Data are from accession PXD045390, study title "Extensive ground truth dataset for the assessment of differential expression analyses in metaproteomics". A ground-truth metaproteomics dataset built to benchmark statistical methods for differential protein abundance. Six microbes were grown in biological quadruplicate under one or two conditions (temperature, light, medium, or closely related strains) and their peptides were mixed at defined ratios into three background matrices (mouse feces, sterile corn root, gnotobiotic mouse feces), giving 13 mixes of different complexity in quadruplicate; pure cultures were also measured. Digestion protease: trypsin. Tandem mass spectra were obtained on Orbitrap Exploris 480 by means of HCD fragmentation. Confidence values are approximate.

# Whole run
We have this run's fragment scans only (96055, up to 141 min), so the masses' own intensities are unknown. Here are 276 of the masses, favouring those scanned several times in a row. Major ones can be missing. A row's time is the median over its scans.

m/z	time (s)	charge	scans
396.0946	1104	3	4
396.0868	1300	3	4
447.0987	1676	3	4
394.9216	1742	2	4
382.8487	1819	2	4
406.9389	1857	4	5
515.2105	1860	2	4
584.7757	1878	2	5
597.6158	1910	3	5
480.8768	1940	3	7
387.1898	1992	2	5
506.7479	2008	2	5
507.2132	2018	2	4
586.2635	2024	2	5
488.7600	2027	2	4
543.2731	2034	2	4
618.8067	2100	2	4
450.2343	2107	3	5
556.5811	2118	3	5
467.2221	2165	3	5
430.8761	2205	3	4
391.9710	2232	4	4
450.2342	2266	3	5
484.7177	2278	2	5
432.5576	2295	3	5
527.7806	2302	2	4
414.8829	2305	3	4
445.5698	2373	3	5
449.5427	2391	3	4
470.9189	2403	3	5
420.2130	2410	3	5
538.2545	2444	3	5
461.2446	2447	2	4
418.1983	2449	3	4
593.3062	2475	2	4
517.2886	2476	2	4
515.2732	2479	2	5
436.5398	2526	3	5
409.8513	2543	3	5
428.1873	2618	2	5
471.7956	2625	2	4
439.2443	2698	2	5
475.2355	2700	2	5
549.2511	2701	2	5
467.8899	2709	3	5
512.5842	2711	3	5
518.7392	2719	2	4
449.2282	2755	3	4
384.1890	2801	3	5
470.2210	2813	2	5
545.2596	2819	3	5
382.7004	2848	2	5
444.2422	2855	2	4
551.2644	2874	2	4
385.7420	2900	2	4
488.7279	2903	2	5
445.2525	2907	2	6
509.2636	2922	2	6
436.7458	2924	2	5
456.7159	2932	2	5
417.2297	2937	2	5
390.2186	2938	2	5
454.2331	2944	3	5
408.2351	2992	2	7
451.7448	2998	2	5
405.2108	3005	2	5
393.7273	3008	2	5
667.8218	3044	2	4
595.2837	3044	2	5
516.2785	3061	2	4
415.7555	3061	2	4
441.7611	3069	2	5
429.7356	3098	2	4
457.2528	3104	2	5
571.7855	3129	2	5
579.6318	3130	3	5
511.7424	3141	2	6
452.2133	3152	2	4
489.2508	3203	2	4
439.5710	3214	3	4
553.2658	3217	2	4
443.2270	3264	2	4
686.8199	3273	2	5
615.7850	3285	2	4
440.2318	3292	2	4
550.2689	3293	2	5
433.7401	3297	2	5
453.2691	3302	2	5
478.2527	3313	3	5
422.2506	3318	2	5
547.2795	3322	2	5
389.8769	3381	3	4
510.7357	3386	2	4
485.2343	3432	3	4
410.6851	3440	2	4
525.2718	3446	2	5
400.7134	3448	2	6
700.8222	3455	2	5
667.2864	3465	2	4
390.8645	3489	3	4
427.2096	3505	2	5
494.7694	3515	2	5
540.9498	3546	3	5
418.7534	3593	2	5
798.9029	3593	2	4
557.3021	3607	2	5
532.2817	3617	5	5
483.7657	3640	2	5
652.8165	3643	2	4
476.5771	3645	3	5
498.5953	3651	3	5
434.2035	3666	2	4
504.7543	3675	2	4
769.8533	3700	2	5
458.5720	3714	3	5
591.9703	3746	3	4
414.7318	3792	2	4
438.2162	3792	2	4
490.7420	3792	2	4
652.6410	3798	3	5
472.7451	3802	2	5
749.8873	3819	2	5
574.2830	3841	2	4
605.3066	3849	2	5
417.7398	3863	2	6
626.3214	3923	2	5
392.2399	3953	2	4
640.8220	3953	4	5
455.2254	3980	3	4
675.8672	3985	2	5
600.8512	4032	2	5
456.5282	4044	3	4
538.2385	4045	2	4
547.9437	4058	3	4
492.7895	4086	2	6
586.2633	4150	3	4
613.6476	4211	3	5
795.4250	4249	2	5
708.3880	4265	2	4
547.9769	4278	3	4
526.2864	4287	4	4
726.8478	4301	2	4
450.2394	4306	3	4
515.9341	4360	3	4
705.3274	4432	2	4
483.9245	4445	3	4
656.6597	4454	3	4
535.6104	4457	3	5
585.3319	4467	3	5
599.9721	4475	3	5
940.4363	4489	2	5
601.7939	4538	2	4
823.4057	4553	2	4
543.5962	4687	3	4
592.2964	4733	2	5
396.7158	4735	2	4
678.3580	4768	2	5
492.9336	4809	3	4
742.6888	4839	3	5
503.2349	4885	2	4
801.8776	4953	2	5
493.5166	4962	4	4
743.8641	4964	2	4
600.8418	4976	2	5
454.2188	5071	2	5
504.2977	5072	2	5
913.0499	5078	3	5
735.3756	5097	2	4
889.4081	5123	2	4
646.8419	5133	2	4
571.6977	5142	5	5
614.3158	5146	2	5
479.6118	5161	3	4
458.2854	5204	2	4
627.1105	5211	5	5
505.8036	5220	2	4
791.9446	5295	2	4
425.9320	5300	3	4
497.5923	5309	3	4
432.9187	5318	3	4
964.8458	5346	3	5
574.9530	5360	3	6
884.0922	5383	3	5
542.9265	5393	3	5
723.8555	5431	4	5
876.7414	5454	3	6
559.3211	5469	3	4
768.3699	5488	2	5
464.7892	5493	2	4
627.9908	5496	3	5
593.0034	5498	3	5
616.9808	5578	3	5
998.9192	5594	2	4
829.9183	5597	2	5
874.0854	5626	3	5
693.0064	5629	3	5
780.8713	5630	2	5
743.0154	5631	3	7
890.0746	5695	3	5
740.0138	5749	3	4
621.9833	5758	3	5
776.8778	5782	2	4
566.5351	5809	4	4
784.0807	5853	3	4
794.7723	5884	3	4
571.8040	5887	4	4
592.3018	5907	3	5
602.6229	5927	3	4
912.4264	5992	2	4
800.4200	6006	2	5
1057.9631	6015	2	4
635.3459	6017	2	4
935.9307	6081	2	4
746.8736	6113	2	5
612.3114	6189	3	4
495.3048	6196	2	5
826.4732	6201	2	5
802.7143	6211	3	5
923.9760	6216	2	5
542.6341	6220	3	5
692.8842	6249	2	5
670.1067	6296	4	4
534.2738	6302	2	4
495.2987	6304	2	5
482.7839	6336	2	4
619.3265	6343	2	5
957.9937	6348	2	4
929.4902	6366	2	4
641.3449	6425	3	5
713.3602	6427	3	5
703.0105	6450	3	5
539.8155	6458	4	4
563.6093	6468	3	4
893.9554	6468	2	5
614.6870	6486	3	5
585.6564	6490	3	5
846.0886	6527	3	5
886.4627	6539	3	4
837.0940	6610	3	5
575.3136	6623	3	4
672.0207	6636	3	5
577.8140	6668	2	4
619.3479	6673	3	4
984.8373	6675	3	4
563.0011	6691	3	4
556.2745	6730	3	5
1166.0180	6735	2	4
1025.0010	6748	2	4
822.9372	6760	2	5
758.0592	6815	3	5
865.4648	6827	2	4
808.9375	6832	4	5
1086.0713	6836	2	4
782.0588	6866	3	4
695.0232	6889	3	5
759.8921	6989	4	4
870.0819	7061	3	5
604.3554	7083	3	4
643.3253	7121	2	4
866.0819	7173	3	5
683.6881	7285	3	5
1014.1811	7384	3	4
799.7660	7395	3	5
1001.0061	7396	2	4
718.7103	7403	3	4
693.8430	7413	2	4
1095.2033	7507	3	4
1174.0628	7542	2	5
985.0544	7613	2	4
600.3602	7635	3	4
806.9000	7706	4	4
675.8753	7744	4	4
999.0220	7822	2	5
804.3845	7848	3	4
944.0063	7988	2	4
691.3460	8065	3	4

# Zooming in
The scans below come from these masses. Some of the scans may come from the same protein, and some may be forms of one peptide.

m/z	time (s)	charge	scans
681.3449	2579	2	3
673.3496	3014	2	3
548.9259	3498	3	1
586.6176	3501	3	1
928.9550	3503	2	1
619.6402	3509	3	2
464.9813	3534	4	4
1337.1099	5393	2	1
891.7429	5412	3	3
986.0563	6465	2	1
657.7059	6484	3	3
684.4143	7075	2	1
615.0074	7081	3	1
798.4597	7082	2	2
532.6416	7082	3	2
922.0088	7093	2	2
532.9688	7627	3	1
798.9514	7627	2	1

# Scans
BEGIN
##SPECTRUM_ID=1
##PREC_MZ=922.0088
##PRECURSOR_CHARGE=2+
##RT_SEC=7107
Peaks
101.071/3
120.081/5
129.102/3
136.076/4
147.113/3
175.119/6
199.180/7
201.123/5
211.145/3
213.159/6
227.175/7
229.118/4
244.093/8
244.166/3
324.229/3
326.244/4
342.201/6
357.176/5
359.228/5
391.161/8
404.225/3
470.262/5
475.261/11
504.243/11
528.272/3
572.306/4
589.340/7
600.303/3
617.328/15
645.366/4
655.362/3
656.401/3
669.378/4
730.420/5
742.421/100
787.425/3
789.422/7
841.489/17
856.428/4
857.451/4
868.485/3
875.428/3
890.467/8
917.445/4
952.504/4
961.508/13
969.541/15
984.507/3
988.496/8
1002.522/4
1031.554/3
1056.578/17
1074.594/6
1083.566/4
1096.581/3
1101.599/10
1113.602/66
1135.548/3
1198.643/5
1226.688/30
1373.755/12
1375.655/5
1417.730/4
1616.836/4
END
Assigned peaks:
y8 742.421
y12 1113.602
y13 1226.688
y9 841.489
y11 1056.578
y10 969.541
b5 617.328
y14 1373.755
y5 475.261
LDQF internal 504.243
b10 1101.599
DQ internal 244.093
DQF internal 391.161
b2 227.175
a2 199.180
b3 342.201
y1 175.119
b6 730.420
b4 470.262
LD-CO internal 201.123
LDQ internal 357.176
F immonium 120.081
b11 1198.643
b9 1002.522
y7 645.366
LD internal 229.118
y16 1616.836
y12-NH3 1096.581
b5-NH3 600.303
b7 787.425
b9-H2O 984.507
Q immonium 101.071
Match: LLDQFLGSQVPGLGGSVR
ID confidence: 99%

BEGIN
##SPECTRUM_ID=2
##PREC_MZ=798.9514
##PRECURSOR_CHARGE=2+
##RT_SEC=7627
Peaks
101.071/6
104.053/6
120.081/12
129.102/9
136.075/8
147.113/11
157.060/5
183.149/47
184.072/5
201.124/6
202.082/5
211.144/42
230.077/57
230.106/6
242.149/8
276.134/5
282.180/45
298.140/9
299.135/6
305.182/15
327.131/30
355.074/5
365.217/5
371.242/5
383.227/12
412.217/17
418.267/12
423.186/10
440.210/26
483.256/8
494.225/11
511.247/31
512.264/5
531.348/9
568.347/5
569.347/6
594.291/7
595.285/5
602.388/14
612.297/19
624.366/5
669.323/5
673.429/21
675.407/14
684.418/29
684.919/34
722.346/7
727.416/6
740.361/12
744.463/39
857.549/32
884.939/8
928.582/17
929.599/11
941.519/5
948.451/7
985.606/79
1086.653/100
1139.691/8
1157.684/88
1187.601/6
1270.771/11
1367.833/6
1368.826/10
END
Assigned peaks:
y12 1086.653
y13 1157.684
y11 985.606
b2 230.077
PL-CO internal 183.149
PLA internal 282.180
PL internal 211.144
y8 744.463
y15^2 isotope 684.919
y9 857.549
b5 511.247
b3 327.131
y15^2 684.418
b4 440.210
y7 673.429
b6 612.297
a4 412.217
y10 928.582
y3 305.182
y6 602.388
y15-H2O^2 675.407
y4 418.267
b8 740.361
PLAT internal 383.227
y1 147.113
y14 1270.771
b5-NH3 494.225
y15 isotope 1368.826
b4-NH3 423.186
y5 531.348
y1-H2O 129.102
y13-H2O 1139.691
a5 483.256
GAI internal 242.149
b6-H2O 594.291
b8-H2O 722.346
y15 1367.833
a3 299.135
b7 669.323
a2 202.082
Match: NN(deam)PLATGAIAAALLGTK
ID confidence: 70%
Other candidates: N(deam)NPLATGAIAAALLGTK (30%)

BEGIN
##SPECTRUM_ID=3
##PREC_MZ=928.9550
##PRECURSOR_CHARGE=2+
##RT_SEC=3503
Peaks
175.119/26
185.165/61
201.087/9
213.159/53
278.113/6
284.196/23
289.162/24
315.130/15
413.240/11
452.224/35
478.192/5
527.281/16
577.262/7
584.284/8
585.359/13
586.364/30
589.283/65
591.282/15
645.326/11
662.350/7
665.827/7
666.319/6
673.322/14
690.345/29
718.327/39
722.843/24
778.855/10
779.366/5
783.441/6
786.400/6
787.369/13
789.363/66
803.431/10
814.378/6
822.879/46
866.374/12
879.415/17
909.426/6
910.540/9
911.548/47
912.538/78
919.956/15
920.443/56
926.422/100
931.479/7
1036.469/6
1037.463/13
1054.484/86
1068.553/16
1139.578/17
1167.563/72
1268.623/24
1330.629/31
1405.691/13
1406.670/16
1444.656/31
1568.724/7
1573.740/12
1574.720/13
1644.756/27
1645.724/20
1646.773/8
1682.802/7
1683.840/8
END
Assigned peaks:
y7 926.422
y8 1054.484
y9 1167.563
y6 789.363
y4 589.283
a2 185.165
precursor-NH3^2 920.443
b2 213.159
y13^2 822.879
y5 718.327
y3 452.224
y10 1330.629
y11 1444.656
b6 690.345
y13 1644.756
y1 175.119
b11 1268.623
y2 289.162
y11^2 722.843
b3 284.196
b10 1139.578
y14^2 879.415
b5 527.281
b9 1068.553
AEN internal 315.130
precursor-H2O^2 919.956
b6-NH3 673.322
y12^2 787.369
y8-NH3 1037.463
b12 1405.691
y12 1573.740
b4 413.240
b7 803.431
y12-NH3^2 778.855
AE internal 201.087
y9^2 584.284
a6 662.350
b8 931.479
b14 1682.802
b13 1568.724
y10^2 665.827
b7-NH3 786.400
NY internal 278.113
y13-NH3^2 814.378
y8-H2O 1036.469
AENY internal 478.192
Match: VIAENYLQHAEHYNR
ID confidence: 99%

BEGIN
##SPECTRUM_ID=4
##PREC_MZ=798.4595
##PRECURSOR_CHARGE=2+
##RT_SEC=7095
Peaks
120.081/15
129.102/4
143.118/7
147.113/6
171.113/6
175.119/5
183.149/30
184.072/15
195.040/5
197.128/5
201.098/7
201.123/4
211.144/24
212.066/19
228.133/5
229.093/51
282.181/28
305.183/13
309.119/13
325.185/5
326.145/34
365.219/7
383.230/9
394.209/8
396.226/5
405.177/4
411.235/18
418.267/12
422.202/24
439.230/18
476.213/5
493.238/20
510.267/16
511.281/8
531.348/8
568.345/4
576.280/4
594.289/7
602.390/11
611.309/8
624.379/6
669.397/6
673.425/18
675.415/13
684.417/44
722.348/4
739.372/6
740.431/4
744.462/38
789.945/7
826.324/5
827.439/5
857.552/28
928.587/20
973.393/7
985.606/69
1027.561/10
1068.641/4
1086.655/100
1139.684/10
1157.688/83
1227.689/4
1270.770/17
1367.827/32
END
Assigned peaks:
y12 1086.655
y13 1157.688
y11 985.606
b2 229.093
y15^2 684.417
y8 744.462
b3 326.145
y15 1367.827
PL-CO internal 183.149
y9 857.552
PLA internal 282.181
b4-NH3 422.202
PL internal 211.144
y10 928.587
b5-NH3 493.238
b2-NH3 212.066
b4 439.230
y7 673.425
a4 411.235
y14 1270.770
b5 510.267
b3-NH3 309.119
y3 305.183
y15-H2O^2 675.415
y4 418.267
y6 602.390
y13-H2O 1139.684
PLAT internal 383.230
b6 611.309
y5 531.348
precursor-NH3^2 789.945
a2 201.098
LG-CO internal 143.118
b6-NH3 594.289
y1 147.113
b8 739.372
LG internal 171.113
NPLA internal 396.226
NPL internal 325.185
y1-H2O 129.102
b8-NH3 722.348
y12-H2O 1068.641
Match: NNPLATGAIAAALLGTK
ID confidence: 99%

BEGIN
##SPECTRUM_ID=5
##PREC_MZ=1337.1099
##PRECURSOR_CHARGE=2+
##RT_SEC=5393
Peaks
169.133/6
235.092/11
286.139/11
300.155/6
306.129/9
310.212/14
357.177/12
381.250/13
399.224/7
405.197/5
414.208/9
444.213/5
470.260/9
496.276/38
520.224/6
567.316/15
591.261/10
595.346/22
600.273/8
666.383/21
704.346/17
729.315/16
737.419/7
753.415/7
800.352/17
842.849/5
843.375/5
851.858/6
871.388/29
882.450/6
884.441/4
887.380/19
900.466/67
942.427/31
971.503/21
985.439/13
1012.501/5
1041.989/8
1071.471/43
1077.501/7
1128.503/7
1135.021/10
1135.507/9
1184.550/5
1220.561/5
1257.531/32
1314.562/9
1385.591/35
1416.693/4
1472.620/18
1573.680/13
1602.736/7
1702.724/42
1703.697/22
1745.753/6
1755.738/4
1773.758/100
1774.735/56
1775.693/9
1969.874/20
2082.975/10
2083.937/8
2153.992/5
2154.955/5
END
Assigned peaks:
b19 1773.758
y9 900.466
b11 1071.471
b18 1702.724
PVLAD internal 496.276
b15 1385.591
b13 1257.531
b10 942.427
b9 871.388
PVLADV internal 595.346
y10 971.503
b21 1969.874
b19^2 887.380
b16 1472.620
b8 800.352
y7 704.346
b7 729.315
PVL internal 310.212
b21^2 985.439
APVL internal 381.250
b17 1573.680
ADVA internal 357.177
y2 235.092
ADV internal 286.139
y6 591.261
b22 2082.975
b24^2 1135.021
y3 306.129
b14 1314.562
b4 414.208
b22^2 1041.989
b6 600.273
b23^2 1077.501
y17 1602.736
VLAD internal 399.224
LAD internal 300.155
b18^2 851.858
a19 1745.753
y5 520.224
y9-H2O 882.450
b18-H2O^2 842.849
b23 2153.992
b25^2 1184.550
y4 405.197
y15 1416.693
b19-H2O 1755.738
Match: RGAEGEEAAAEGEGASTEAPVLADVASE
ID confidence: 99%

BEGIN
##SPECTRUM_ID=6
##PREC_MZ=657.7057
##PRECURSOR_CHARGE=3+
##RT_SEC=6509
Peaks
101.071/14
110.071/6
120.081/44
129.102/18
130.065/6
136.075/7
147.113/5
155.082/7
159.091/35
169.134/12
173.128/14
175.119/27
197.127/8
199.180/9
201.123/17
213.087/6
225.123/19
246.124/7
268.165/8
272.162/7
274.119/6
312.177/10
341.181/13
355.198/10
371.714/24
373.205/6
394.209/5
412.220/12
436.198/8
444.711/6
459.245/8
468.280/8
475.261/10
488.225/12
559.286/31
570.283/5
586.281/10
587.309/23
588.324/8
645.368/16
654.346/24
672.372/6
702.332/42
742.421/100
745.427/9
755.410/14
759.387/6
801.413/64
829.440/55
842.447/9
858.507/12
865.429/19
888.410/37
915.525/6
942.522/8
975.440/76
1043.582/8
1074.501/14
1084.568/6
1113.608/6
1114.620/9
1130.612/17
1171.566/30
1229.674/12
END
Relative to scan 1, this peptide measures about 128.09 Da heavier. Shared peaks include scan 1's y1, y5, y7, y8 and y12. Shifted by that mass: that scan's b5 to 745.427 (b6 here), b6 to 858.507 (b7 here), b7 to 915.525 (b8 here), b9 to 1130.612 (b10 here), b10 to 1229.674 (b11 here).
Assigned peaks:
y8 742.421
F immonium 120.081
y1 175.119
y8^2 371.714
b10 1130.612
y7 645.368
Q immonium 101.071
b3-H2O^2 169.134
SQVP internal 412.220
b7 858.507
b11 1229.674
y5 475.261
b6 745.427
PGL internal 268.165
y12 1113.608
b8 915.525
Match: KLLDQFLGSQVPGLGGSVR
ID confidence: 90%

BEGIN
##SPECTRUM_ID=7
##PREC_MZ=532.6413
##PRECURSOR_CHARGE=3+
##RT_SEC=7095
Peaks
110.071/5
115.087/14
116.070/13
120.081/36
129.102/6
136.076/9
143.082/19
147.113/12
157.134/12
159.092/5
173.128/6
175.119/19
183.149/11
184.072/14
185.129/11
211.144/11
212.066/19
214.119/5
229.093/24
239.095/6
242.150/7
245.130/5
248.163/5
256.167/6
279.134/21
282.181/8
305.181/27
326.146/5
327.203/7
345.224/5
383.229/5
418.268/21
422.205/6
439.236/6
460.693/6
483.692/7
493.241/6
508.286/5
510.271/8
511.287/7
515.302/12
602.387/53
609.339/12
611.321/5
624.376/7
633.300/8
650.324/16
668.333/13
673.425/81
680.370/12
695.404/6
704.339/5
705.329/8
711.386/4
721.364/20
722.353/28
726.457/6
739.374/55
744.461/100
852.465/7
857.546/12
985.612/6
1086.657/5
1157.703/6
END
The same neutral mass as scan 4, at another charge and at about the same time. Recurring here: that scan's y4, y6, y7, y8, y9, y11, y12 and y13.
Assigned peaks:
y8 744.461
y7 673.425
b8 739.374
y6 602.387
b8-NH3 722.353
y3 305.181
b2 229.093
y4 418.268
b8-H2O 721.364
b2-NH3 212.066
b7-H2O 650.324
b7 668.333
y2-NH3^2 116.070
y9 857.546
y1 147.113
LA-CO internal 157.134
PL-CO internal 183.149
LA internal 185.129
PL internal 211.144
b5 510.271
PLA internal 282.181
b9 852.465
AIAA internal 327.203
PLATGA internal 511.287
b5-NH3 493.241
y1-H2O 129.102
y13 1157.703
y11 985.612
b4 439.236
b4-NH3 422.205
AIA internal 256.167
y8-H2O 726.457
PLAT internal 383.229
y12 1086.657
b3 326.146
AAA internal 214.119
y2 248.163
b6 611.321
Match: NNPLATGAIAAALLGTK
ID confidence: 99%
Likely also present: AAVETVSLFATYLGR [z=3] - b2 143.082, y1 175.119, b3 242.150, y3 345.224, y4 508.286, y5 609.339, y6 680.370

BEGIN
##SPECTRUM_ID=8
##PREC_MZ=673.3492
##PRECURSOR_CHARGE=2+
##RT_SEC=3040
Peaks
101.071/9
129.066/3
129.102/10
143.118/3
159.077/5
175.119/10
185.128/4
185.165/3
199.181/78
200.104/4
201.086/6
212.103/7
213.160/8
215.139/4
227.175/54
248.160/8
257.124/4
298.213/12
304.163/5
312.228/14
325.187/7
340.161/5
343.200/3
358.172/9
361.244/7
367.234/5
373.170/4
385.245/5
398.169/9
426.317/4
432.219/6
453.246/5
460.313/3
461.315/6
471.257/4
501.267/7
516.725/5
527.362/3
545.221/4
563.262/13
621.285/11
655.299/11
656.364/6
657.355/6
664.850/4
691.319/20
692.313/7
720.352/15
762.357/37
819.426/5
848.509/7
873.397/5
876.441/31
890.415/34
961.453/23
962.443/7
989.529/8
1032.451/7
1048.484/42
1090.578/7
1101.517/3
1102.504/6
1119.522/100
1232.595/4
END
Assigned peaks:
y10 1119.522
a2 199.181
b2 227.175
y9 1048.484
y6 762.357
y7 890.415
y8 961.453
y5 691.319
y4 563.262
b3 298.213
y1 175.119
Q immonium 101.071
y10-NH3 1102.504
y3 432.219
y2 304.163
AS internal 159.077
b4 385.245
b4-H2O 367.234
y7-NH3 873.397
y11 1232.595
y6-NH3^2 373.170
AQ internal 200.104
IA internal 185.128
y10-H2O 1101.517
IASA internal 343.200
Match: IIASAQAQMQER
ID confidence: 99%
Likely also present: AGQTLGVVGESGSGK [z=2] - b2 129.066, b3 257.124, b4 358.172, b5 471.257, y7 621.285, y8 720.352, y9 819.426, y10 876.441, y11 989.529, y12 1090.578

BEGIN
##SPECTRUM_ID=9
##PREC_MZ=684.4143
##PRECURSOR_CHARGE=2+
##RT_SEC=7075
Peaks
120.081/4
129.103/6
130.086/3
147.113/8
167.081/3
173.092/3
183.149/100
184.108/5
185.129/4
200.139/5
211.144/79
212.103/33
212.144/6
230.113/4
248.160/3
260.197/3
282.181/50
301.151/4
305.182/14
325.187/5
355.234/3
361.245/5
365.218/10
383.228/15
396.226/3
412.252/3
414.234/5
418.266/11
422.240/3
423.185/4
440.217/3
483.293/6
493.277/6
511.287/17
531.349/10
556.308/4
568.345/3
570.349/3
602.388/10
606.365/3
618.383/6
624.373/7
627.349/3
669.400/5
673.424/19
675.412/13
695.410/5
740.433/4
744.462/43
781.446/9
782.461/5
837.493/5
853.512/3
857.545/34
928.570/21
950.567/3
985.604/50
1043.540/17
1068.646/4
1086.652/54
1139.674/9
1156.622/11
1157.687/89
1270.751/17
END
Against scan 7, the neutral mass is about 228.09 Da lighter. Recurring here: scan 7's y4, y6, y7, y8, y9, y11, y12 and y13. Moved by the same mass: that scan's b4 to 211.144 (b2 here), b5 to 282.181 (b3 here), b6 to 383.228 (b4 here), b8 to 511.287 (b6 here), b9 to 624.373 (b7 here).
Assigned peaks:
a2 183.149
y13 1157.687
b2 211.144
y12 1086.652
y11 985.604
b3 282.181
y8 744.462
y9 857.545
ATG-H2O internal 212.103
y7 673.424
b6 511.287
b4 383.228
y3 305.182
precursor-H2O^2 675.412
y4 418.266
y5 531.349
y6 602.388
b4-H2O 365.218
y13-H2O 1139.674
y1 147.113
b7 624.373
y1-H2O 129.103
b6-H2O 493.277
a6 483.293
b8 695.410
ATGA internal 301.151
y12-H2O 1068.646
LA internal 185.129
ATG internal 230.113
y1-NH3 130.086
b11 950.567
y2 248.160
b5-H2O 422.240
AT internal 173.092
a4 355.234
b7-H2O 606.365
Match: PLATGAIAAALLGTK
ID confidence: 99%

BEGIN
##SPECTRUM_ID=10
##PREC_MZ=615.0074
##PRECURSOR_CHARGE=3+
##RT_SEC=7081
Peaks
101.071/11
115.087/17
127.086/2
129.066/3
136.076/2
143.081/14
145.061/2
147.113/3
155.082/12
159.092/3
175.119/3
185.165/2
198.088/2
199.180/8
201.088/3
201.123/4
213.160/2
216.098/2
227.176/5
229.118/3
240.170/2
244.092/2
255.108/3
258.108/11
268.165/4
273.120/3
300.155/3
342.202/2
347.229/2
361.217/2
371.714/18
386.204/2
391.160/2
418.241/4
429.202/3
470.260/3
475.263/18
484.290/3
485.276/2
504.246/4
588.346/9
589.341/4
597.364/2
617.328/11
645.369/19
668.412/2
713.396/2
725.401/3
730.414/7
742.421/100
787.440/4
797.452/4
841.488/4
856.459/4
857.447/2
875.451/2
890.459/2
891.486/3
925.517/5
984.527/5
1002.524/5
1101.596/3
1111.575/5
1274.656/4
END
Same neutral mass as scan 1, in a different charge state and at about the same time. Shared peaks include scan 1's b7, b9, b10, y1, y5, y7, y8 and y9.
Assigned peaks:
y8 742.421
y7 645.369
y5 475.263
y8^2 371.714
PG internal 155.082
Q immonium 101.071
b5 617.328
y6 588.346
a2 199.180
b6 730.414
b2 227.176
b9 1002.524
LD-CO internal 201.123
LDQF internal 504.246
b7 787.440
y9 841.488
b8-H2O 856.459
y4 418.241
PGL internal 268.165
y1 175.119
LD internal 229.118
GSQ internal 273.120
b10 1101.596
GSQ-H2O internal 255.108
b4 470.260
y8-NH3 725.401
GS internal 145.061
SQ-H2O internal 198.088
SQ internal 216.098
PG-CO internal 127.086
DQ internal 244.092
DQF internal 391.160
y10^2 485.276
LGSQ internal 386.204
y3 361.217
b8-NH3 857.447
b3 342.202
Match: LLDQFLGSQVPGLGGSVR
ID confidence: 99%
Likely also present: AADLAEYWQEALHSLK [z=3] - b2 143.081, y1 147.113, b3 258.108, y3 347.229, y4 484.290, y6 668.412, y7 797.452, y10 1274.656

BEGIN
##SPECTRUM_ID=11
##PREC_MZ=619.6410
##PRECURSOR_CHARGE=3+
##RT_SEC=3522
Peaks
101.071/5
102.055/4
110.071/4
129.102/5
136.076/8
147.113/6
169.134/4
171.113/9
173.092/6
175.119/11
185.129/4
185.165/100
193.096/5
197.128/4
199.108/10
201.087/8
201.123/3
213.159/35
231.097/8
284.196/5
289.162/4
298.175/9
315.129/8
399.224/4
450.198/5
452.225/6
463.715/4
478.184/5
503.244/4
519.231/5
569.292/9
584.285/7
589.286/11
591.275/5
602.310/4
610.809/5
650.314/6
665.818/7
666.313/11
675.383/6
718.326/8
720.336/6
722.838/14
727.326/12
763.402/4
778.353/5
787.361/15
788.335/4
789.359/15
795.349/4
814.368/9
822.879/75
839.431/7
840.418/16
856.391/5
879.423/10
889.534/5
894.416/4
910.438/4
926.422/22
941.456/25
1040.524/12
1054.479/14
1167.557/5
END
Same neutral mass as scan 3, in a different charge state and at about the same time. Shared peaks include scan 3's y8, y9, y9^2, y10^2, y11^2, y12^2, y13^2 and y14^2.
Assigned peaks:
a2 185.165
y13^2 822.879
b2 213.159
y7 926.422
y12^2 787.361
y6 789.359
y11^2 722.838
y8 1054.479
y1 175.119
y4 589.286
y10^2 isotope 666.313
y14^2 879.423
y13-NH3^2 814.368
y5 718.326
Y immonium 136.076
AE internal 201.087
AEN internal 315.129
y9^2 584.285
y10^2 665.818
y3 452.225
AE-CO internal 173.092
y9 1167.557
b3 284.196
Q immonium 101.071
y8-NH3^2 519.231
y12-H2O^2 778.353
IA internal 185.129
y2 289.162
y7^2 463.715
E immonium 102.055
H immonium 110.071
Match: VIAENYLQHAEHYNR
ID confidence: 99%
Likely also present: TPVTLSYTNDK [z=2] - y1 147.113, b2 199.108, b3 298.175, b4 399.224, y6 727.326, y8 941.456, y9 1040.524

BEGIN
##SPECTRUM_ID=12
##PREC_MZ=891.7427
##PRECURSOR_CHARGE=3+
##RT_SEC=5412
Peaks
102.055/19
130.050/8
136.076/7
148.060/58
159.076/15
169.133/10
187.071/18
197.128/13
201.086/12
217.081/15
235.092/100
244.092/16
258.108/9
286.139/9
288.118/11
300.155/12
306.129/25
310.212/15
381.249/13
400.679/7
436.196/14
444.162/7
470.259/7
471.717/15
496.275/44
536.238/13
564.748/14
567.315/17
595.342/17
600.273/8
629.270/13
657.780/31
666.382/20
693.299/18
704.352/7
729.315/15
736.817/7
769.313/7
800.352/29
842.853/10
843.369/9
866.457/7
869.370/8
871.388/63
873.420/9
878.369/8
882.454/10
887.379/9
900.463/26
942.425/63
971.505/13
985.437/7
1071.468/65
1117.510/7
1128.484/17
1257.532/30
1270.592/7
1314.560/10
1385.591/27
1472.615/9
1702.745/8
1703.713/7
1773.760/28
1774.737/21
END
The same neutral mass as scan 5, in a different charge state and at about the same time. Recurring here: scan 5's b16, b19, b19^2, b21^2, y2, y3, y9 and y10.
Assigned peaks:
y2 235.092
b11 1071.468
b9 871.388
b10 942.425
y1 148.060
PVLAD internal 496.275
b14^2 657.780
b13 1257.532
b8 800.352
b19 1773.760
b15 1385.591
y9 900.463
y3 306.129
E immonium 102.055
EG internal 187.071
b15^2 693.299
b12 1128.484
PVLADV internal 595.342
GEG internal 244.092
PVL internal 310.212
b7 729.315
y2-H2O 217.081
AS internal 159.076
b10^2 471.717
b9^2 436.196
b12^2 564.748
APVL internal 381.249
b13^2 629.270
y10 971.505
PV internal 197.128
b11^2 536.238
LAD internal 300.155
AE internal 201.086
y3-H2O 288.118
y9-H2O 882.454
b18-H2O^2 842.853
PV-CO internal 169.133
b14 1314.560
b16 1472.615
b19^2 887.379
GAE internal 258.108
ADV internal 286.139
b6 600.273
y1-H2O 130.050
b19-H2O^2 878.369
b8^2 400.679
b16^2 736.817
b21^2 985.437
Match: RGAEGEEAAAEGEGASTEAPVLADVASE
ID confidence: 99%

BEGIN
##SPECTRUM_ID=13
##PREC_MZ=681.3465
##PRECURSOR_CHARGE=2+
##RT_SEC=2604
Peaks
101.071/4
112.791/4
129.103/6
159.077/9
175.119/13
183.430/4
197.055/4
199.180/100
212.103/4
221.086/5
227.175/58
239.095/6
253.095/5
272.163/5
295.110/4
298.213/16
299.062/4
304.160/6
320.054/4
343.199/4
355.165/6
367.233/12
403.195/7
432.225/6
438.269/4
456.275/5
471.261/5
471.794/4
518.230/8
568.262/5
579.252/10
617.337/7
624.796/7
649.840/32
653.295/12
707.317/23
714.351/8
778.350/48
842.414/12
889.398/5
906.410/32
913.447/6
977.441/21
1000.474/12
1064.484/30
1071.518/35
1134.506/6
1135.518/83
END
Relative to scan 8, this peptide measures about 15.99 Da heavier. Recurring here: scan 8's b2, b3, y1, y2 and y3. Shifted by that mass: scan 8's y4 to 579.252, y5 to 707.317, y6 to 778.350, y7 to 906.410, y8 to 977.441.
Assigned peaks:
a2 199.180
y10 1135.518
b2 227.175
y6 778.350
y10-CH4SO 1071.518
y7 906.410
y9 1064.484
y5 707.317
y8 977.441
b3 298.213
y1 175.119
y7-CH4SO 842.414
y9-CH4SO 1000.474
b4-H2O 367.233
y4 579.252
AS internal 159.077
y6-CH4SO 714.351
y11^2 624.796
b9-NH3 913.447
y2 304.160
y3 432.225
IAS internal 272.163
y10^2 568.262
y7-NH3 889.398
b5 456.275
IASA internal 343.199
b5-H2O 438.269
Q immonium 101.071
Match: IIASAQAQM(ox)QER
ID confidence: 99%

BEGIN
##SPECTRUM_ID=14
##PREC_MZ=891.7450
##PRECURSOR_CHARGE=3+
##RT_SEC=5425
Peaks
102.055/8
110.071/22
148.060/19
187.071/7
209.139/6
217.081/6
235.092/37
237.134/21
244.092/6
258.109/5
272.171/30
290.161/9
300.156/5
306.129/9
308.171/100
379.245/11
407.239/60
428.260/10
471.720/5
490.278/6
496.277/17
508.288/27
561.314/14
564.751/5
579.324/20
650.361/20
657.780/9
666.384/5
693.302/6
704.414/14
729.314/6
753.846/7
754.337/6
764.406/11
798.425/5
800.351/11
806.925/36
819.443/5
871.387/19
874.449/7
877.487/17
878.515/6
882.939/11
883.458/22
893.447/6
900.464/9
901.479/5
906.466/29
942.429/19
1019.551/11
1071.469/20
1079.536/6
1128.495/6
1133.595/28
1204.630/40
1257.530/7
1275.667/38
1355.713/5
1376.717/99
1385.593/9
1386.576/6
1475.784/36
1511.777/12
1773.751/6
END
The same precursor as scan 12 and at about the same time. Recurring here: scan 12's b14^2, b15, b15^2, b19, y1, y2, y3 and y9.
Assigned peaks:
y2 235.092
b11 1071.469
b9 871.387
b10 942.429
y1 148.060
b8 800.351
y3 306.129
b15 1385.593
b14^2 657.780
y9 900.464
E immonium 102.055
b13 1257.530
b19 1773.751
b15^2 693.302
y2-H2O 217.081
b12 1128.495
b7 729.314
b12^2 564.751
b10^2 471.720
Match: RGAEGEEAAAEGEGASTEAPVLADVASE
ID confidence: 90%
Likely also present: AVHVTAANISDYLGVPR [z=2] - y2 272.171, b3 308.171, b4 407.239, y4 428.260, b5 508.288, b6 579.324, b7 650.361, b8 764.406, b9 877.487, y8 906.466, y9 1019.551, y10 1133.595, y11 1204.630, y12 1275.667, y13 1376.717, y14 1475.784, b15 1511.777

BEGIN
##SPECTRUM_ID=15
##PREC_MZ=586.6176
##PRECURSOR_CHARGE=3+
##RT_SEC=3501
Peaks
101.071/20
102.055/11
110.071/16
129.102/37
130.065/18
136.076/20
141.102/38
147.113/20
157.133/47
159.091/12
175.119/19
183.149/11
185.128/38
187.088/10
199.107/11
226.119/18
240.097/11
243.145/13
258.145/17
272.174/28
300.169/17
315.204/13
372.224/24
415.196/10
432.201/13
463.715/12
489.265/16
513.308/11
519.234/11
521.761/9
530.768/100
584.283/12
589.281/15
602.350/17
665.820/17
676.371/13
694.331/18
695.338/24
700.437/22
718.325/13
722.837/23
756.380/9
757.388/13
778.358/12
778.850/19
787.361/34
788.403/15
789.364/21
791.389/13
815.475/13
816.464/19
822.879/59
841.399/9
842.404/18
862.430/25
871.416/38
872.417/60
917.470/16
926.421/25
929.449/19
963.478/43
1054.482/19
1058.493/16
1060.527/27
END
Against scan 3, this peptide measures about 99.06 Da lighter. Shared peaks include scan 3's y6, y7, y8, y9^2, y10^2, y11^2, y12^2 and y13^2. Shifted by that mass: that scan's b3 to 185.128 (b2 here).
Assigned peaks:
y13^2 822.879
a2 157.133
b2 185.128
y12^2 787.361
y7 926.421
y11^2 722.837
y6 789.364
Y immonium 136.076
Q immonium 101.071
y1 175.119
y12-NH3^2 778.850
y8 1054.482
y10^2 665.820
H immonium 110.071
y4 589.281
y5 718.325
y7^2 463.715
y12-H2O^2 778.358
y9^2 584.283
y8-NH3^2 519.234
E immonium 102.055
Match: IAENYLQHAEHYNR
ID confidence: 99%

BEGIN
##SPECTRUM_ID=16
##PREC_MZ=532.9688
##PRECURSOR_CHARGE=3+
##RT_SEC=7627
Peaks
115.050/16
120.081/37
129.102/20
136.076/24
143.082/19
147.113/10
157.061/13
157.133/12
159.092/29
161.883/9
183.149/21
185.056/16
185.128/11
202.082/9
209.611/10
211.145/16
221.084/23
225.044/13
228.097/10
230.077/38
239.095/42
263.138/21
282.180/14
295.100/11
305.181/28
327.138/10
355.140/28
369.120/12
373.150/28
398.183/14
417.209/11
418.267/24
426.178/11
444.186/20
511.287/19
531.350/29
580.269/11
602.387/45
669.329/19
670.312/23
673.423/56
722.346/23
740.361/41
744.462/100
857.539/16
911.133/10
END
Against scan 4, the neutral mass is about 0.98 Da heavier. The peaks in common include that scan's y1, y3, y4, y5, y6, y7, y8 and y9. Shifted by that mass: scan 4's b2 to 230.077, b8 to 740.361.
Assigned peaks:
y8 744.462
y7 673.423
y6 602.387
b8 740.361
b2 230.077
y5 531.350
y3 305.181
y4 418.267
b8-H2O 722.346
PL-CO internal 183.149
y1-H2O 129.102
AA internal 143.082
PLATGA internal 511.287
b7 669.329
y9 857.539
PL internal 211.145
PLA internal 282.180
LA-CO internal 157.133
LA internal 185.128
y1 147.113
a2 202.082
Match: N(deam)NPLATGAIAAALLGTK
ID confidence: 65%
Other candidates: NN(deam)PLATGAIAAALLGTK (35%)

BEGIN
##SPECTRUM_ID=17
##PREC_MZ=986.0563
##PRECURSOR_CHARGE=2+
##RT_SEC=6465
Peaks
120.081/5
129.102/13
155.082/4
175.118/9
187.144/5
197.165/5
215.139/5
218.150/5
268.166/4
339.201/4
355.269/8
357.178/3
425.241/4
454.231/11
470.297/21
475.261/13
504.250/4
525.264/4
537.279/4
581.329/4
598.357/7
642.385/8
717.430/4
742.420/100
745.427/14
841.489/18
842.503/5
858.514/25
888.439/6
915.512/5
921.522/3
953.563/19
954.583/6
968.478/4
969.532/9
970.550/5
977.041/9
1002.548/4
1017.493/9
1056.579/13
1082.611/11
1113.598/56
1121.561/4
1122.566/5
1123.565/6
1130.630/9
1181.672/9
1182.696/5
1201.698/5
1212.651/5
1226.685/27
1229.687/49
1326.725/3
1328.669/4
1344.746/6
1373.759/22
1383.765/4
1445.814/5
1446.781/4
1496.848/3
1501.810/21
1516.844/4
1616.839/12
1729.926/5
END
Same neutral mass as scan 6, in a different charge state. The peaks in common include that scan's b6, b7, b10, b11, y1, y5, y8 and y12.
Assigned peaks:
y8 742.420
y12 1113.598
b11 1229.687
y13 1226.685
b7 858.514
y14 1373.759
b4 470.297
y15 1501.810
y9 841.489
b6 745.427
y5 475.261
y11 1056.579
y16 1616.839
y1 175.118
b10 1130.630
precursor-H2O^2 977.041
b3 355.269
b5 598.357
F immonium 120.081
b11-NH3 1212.651
y17 1729.926
a11 1201.698
PG internal 155.082
a6 717.430
b5-NH3 581.329
b9 1002.548
PGL internal 268.166
b13 1383.765
LDQ internal 357.178
b12 1326.725
b14 1496.848
Match: KLLDQFLGSQVPGLGGSVR
ID confidence: 99%

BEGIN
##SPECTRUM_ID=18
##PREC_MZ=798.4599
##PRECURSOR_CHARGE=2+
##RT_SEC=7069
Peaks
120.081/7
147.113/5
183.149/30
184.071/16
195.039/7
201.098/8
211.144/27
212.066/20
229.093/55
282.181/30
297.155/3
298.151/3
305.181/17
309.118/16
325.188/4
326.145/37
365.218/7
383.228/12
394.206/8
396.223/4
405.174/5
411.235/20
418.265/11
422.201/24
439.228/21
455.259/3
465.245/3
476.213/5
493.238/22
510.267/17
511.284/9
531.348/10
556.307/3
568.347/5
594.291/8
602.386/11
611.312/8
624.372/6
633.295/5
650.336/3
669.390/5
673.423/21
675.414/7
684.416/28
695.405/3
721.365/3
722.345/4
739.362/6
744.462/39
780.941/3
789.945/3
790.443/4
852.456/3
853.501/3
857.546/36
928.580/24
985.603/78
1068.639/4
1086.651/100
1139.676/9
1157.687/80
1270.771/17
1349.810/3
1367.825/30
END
Same precursor as scan 4 and at about the same time. Shared peaks include scan 4's y9, y10, y11, y12, y13, y14, y15 and y15^2.
Assigned peaks:
y12 1086.651
y13 1157.687
y11 985.603
b2 229.093
y8 744.462
b3 326.145
y9 857.546
PL-CO internal 183.149
PLA internal 282.181
y15 1367.825
y15^2 684.416
PL internal 211.144
y10 928.580
b4-NH3 422.201
b5-NH3 493.238
b4 439.228
y7 673.423
b2-NH3 212.066
a4 411.235
b5 510.267
y3 305.181
y14 1270.771
b3-NH3 309.118
PLAT internal 383.228
y6 602.386
y4 418.265
y5 531.348
y13-H2O 1139.676
PLATGA internal 511.284
b6-NH3 594.291
b6 611.312
a2 201.098
y15-H2O^2 675.414
y1 147.113
b8-NH3 722.345
NPLA internal 396.223
NPL internal 325.188
y12-H2O 1068.639
precursor-NH3^2 isotope 790.443
a3 298.151
precursor-NH3^2 789.945
b9 852.456
b8-H2O 721.365
y15-H2O 1349.810
Match: NNPLATGAIAAALLGTK
ID confidence: 99%

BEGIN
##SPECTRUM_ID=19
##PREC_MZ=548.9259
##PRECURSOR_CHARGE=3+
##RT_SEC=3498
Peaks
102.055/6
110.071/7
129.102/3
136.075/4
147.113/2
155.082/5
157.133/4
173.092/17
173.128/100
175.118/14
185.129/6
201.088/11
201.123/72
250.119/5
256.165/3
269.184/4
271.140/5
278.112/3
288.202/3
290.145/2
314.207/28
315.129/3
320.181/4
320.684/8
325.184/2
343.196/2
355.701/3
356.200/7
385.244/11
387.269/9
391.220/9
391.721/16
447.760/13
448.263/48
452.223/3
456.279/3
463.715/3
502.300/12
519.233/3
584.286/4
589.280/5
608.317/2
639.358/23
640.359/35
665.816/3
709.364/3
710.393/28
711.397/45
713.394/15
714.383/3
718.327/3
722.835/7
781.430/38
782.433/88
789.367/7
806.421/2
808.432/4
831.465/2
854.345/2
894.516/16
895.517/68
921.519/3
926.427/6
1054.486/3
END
Against scan 15, this peptide measures about 113.08 Da lighter. The peaks in common include that scan's y5, y6, y7, y7^2, y8, y9^2, y10^2 and y11^2.
Assigned peaks:
a2 173.092
y1 175.118
b2 201.088
H immonium 110.071
y11^2 722.835
y6 789.367
y7 926.427
E immonium 102.055
y4 589.280
y9^2 584.286
Y immonium 136.075
y10^2 665.816
y8-NH3^2 519.233
y5 718.327
b3 315.129
y3 452.223
y8 1054.486
y7^2 463.715
Match: AENYLQHAEHYNR
ID confidence: 90%

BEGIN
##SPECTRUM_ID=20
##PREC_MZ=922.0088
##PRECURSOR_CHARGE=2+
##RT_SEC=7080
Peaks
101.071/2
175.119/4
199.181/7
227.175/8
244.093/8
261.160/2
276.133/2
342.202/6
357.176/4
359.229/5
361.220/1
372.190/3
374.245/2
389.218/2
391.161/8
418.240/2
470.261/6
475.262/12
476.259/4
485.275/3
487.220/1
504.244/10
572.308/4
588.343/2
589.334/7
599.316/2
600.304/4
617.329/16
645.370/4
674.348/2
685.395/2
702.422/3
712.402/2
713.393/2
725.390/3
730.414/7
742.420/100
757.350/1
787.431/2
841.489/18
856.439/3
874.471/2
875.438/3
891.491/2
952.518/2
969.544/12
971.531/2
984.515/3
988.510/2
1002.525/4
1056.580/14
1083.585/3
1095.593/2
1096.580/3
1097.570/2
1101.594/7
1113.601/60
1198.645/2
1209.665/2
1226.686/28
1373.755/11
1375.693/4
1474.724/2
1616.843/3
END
The same precursor as scan 1 and at about the same time. Recurring here: scan 1's y8, y9, y10, y11, y12, y13, y14 and y16.
Assigned peaks:
y8 742.420
y12 1113.601
y13 1226.686
y9 841.489
b5 617.329
y11 1056.580
y5 475.262
y10 969.544
y14 1373.755
LDQF internal 504.244
b2 227.175
DQF internal 391.161
DQ internal 244.093
a2 199.181
b10 1101.594
b6 730.414
a5 589.334
b4 470.261
b3 342.202
b5-NH3 600.304
b9 1002.525
LDQ internal 357.176
y1 175.119
y7 645.370
GSQV internal 372.190
y10^2 485.275
y12-NH3 1096.580
b9-H2O 984.515
b10-H2O 1083.585
y16 1616.843
y8-NH3 725.390
a6 702.422
b5-H2O 599.316
y4 418.240
b8 874.471
b6-NH3 713.393
FL internal 261.160
QFL internal 389.218
b7 787.431
y12-H2O 1095.593
QF internal 276.133
Q immonium 101.071
y13-NH3 1209.665
b6-H2O 712.402
y10-NH3 952.518
y6 588.343
b11 1198.645
y3 361.220
Match: LLDQFLGSQVPGLGGSVR
ID confidence: 99%

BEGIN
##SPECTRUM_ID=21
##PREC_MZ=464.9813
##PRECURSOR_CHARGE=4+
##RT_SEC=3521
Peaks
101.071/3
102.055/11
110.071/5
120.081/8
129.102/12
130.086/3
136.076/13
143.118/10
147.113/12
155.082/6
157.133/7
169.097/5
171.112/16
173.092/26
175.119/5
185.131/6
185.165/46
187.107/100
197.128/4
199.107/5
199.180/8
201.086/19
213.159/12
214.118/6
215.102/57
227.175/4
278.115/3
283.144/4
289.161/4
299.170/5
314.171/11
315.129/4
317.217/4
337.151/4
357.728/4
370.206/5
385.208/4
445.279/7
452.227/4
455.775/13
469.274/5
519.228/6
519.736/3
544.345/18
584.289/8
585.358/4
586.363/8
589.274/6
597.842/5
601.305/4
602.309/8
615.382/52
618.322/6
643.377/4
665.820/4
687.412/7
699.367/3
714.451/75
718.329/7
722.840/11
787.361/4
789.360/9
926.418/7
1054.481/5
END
The same neutral mass as scan 3, at another charge and at about the same time. Recurring here: that scan's y5, y6, y7, y8, y9^2, y10^2, y11^2 and y12^2.
Assigned peaks:
a2 185.165
Y immonium 136.076
b2 213.159
E immonium 102.055
y11^2 722.840
y6 789.360
y9^2 584.289
y7 926.418
y5 718.329
y8-NH3^2 519.228
y4 589.274
y1 175.119
H immonium 110.071
y8 1054.481
y10^2 665.820
AEN internal 315.129
y2 289.161
y3 452.227
y12^2 787.361
Q immonium 101.071
Match: VIAENYLQHAEHYNR
ID confidence: 99%
Likely also present: DVVAVQAVK [z=2] - y1 147.113, b2 215.102, b3 314.171, y3 317.217, b4 385.208, y4 445.279, y5 544.345, y6 615.382, y7 714.451

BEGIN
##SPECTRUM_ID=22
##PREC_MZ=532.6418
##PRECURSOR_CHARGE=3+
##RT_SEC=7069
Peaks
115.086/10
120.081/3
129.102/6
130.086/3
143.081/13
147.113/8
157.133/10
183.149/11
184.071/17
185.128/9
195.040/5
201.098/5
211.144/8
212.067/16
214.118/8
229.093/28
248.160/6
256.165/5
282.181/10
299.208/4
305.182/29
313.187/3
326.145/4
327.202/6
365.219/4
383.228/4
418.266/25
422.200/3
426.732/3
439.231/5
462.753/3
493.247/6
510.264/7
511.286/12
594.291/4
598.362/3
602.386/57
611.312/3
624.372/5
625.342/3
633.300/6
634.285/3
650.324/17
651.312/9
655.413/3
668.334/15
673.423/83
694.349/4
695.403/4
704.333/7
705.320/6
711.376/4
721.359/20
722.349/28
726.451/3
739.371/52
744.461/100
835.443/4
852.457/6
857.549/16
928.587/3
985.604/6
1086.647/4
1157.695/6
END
The same neutral mass as scan 4, at another charge and at about the same time. Recurring here: scan 4's y6, y7, y8, y9, y10, y11, y12 and y13.
Assigned peaks:
y8 744.461
y7 673.423
y6 602.386
b8 739.371
y3 305.182
b2 229.093
b8-NH3 722.349
y4 418.266
b8-H2O 721.359
b7-H2O 650.324
b2-NH3 212.067
y9 857.549
b7 668.334
AA internal 143.081
PLATGA internal 511.286
PL-CO internal 183.149
LA-CO internal 157.133
AA-CO internal 115.086
PLA internal 282.181
LA internal 185.128
b7-NH3 651.312
PL internal 211.144
y1 147.113
AAA internal 214.118
b5 510.264
b9 852.457
y11 985.604
y2 248.160
y13 1157.695
AIAA internal 327.202
y1-H2O 129.102
AIA internal 256.165
b4 439.231
a2 201.098
PLAT internal 383.228
y12 1086.647
b3 326.145
a8 711.376
b6-NH3 594.291
y8-H2O 726.451
b6 611.312
y7-H2O 655.413
y1-NH3 130.086
b4-NH3 422.200
y10 928.587
GAIA internal 313.187
Match: NNPLATGAIAAALLGTK
ID confidence: 99%

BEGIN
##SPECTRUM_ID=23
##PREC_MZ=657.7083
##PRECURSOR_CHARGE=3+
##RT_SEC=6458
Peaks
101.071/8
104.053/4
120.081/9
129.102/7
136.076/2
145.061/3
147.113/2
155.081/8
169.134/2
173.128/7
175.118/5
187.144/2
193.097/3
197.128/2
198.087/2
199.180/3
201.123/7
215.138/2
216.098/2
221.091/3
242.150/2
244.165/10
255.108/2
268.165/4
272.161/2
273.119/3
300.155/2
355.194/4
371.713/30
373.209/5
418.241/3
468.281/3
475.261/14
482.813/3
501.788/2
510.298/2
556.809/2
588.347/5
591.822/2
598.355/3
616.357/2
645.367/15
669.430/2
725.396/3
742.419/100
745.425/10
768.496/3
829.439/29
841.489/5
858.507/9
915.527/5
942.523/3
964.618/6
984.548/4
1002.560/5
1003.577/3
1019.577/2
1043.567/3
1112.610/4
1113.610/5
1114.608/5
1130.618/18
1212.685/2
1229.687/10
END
The same neutral mass as scan 17, in a different charge state and at about the same time. Recurring here: that scan's b7, b9, b10, b11, y1, y5, y8 and y9.
Assigned peaks:
y8 742.419
y8^2 371.713
b10 1130.618
y7 645.367
y5 475.261
b11 1229.687
b6 745.425
b7 858.507
F immonium 120.081
Q immonium 101.071
PG internal 155.081
b9 1002.560
b8 915.527
y6 588.347
y9 841.489
b10-H2O isotope 1113.610
y1 175.118
PGL internal 268.165
b10-H2O 1112.610
b9-H2O 984.548
b5 598.355
GSQ internal 273.119
y8-NH3 725.396
GS internal 145.061
y4 418.241
VP internal 197.128
b9^2 501.788
GSQ-H2O internal 255.108
SQ internal 216.098
b3-H2O^2 169.134
b10-H2O^2 556.809
SQ-H2O internal 198.087
Match: KLLDQFLGSQVPGLGGSVR
ID confidence: 99%
Likely also present: SLATLPSLDELR [z=2] - b2 201.123, b3 272.161, b4 373.209, y7 829.439, y8 942.523, y9 1043.567, y10 1114.608

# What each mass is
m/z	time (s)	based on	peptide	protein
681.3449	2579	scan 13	IIASAQAQM(ox)QER	DUF4167 domain-containing protein (Q1MBB4)
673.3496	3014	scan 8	IIASAQAQMQER	DUF4167 domain-containing protein (Q1MBB4)
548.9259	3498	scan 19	AENYLQHAEHYNR	DUF4167 domain-containing protein (Q1MBB4)
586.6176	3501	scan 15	IAENYLQHAEHYNR	DUF4167 domain-containing protein (Q1MBB4)
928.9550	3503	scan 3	VIAENYLQHAEHYNR	DUF4167 domain-containing protein (Q1MBB4)
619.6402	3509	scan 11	VIAENYLQHAEHYNR	DUF4167 domain-containing protein (Q1MBB4)
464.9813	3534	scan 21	VIAENYLQHAEHYNR	DUF4167 domain-containing protein (Q1MBB4)
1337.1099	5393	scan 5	RGAEGEEAAAEGEGASTEAPVLADVASE	DUF4167 domain-containing protein (Q1MBB4)
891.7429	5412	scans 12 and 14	RGAEGEEAAAEGEGASTEAPVLADVASE	DUF4167 domain-containing protein (Q1MBB4)
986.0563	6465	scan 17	KLLDQFLGSQVPGLGGSVR	Tellurite resistance TerB family protein (Q1MBN3)
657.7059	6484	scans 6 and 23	KLLDQFLGSQVPGLGGSVR	Tellurite resistance TerB family protein (Q1MBN3)
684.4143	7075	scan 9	PLATGAIAAALLGTK	Tellurite resistance TerB family protein (Q1MBN3)
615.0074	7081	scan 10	LLDQFLGSQVPGLGGSVR	Tellurite resistance TerB family protein (Q1MBN3)
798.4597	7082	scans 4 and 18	NNPLATGAIAAALLGTK	Tellurite resistance TerB family protein (Q1MBN3)
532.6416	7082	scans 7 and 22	NNPLATGAIAAALLGTK	Tellurite resistance TerB family protein (Q1MBN3)
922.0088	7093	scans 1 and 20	LLDQFLGSQVPGLGGSVR	Tellurite resistance TerB family protein (Q1MBN3)
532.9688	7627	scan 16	N(deam)NPLATGAIAAALLGTK (site uncertain)	Tellurite resistance TerB family protein (Q1MBN3)
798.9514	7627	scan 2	NN(deam)PLATGAIAAALLGTK (site uncertain)	Tellurite resistance TerB family protein (Q1MBN3)

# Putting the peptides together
- Scans 1, 2, 4, 6, 7, 9, 10, 16, 17, 18, 20, 22 and 23: 4 peptides of Tellurite resistance TerB family protein (RL4161, Q1MBN3, Rhizobium johnstonii). These scans cover residues 6-24 and 36-52 of its 239 residues.
- Scans 3, 5, 8, 11, 12, 13, 14, 15, 19 and 21: 5 peptides of DUF4167 domain-containing protein (RL4280, Q1MBB4, Rhizobium johnstonii). These scans cover residues 78-104 and 228-255 of its 255 residues.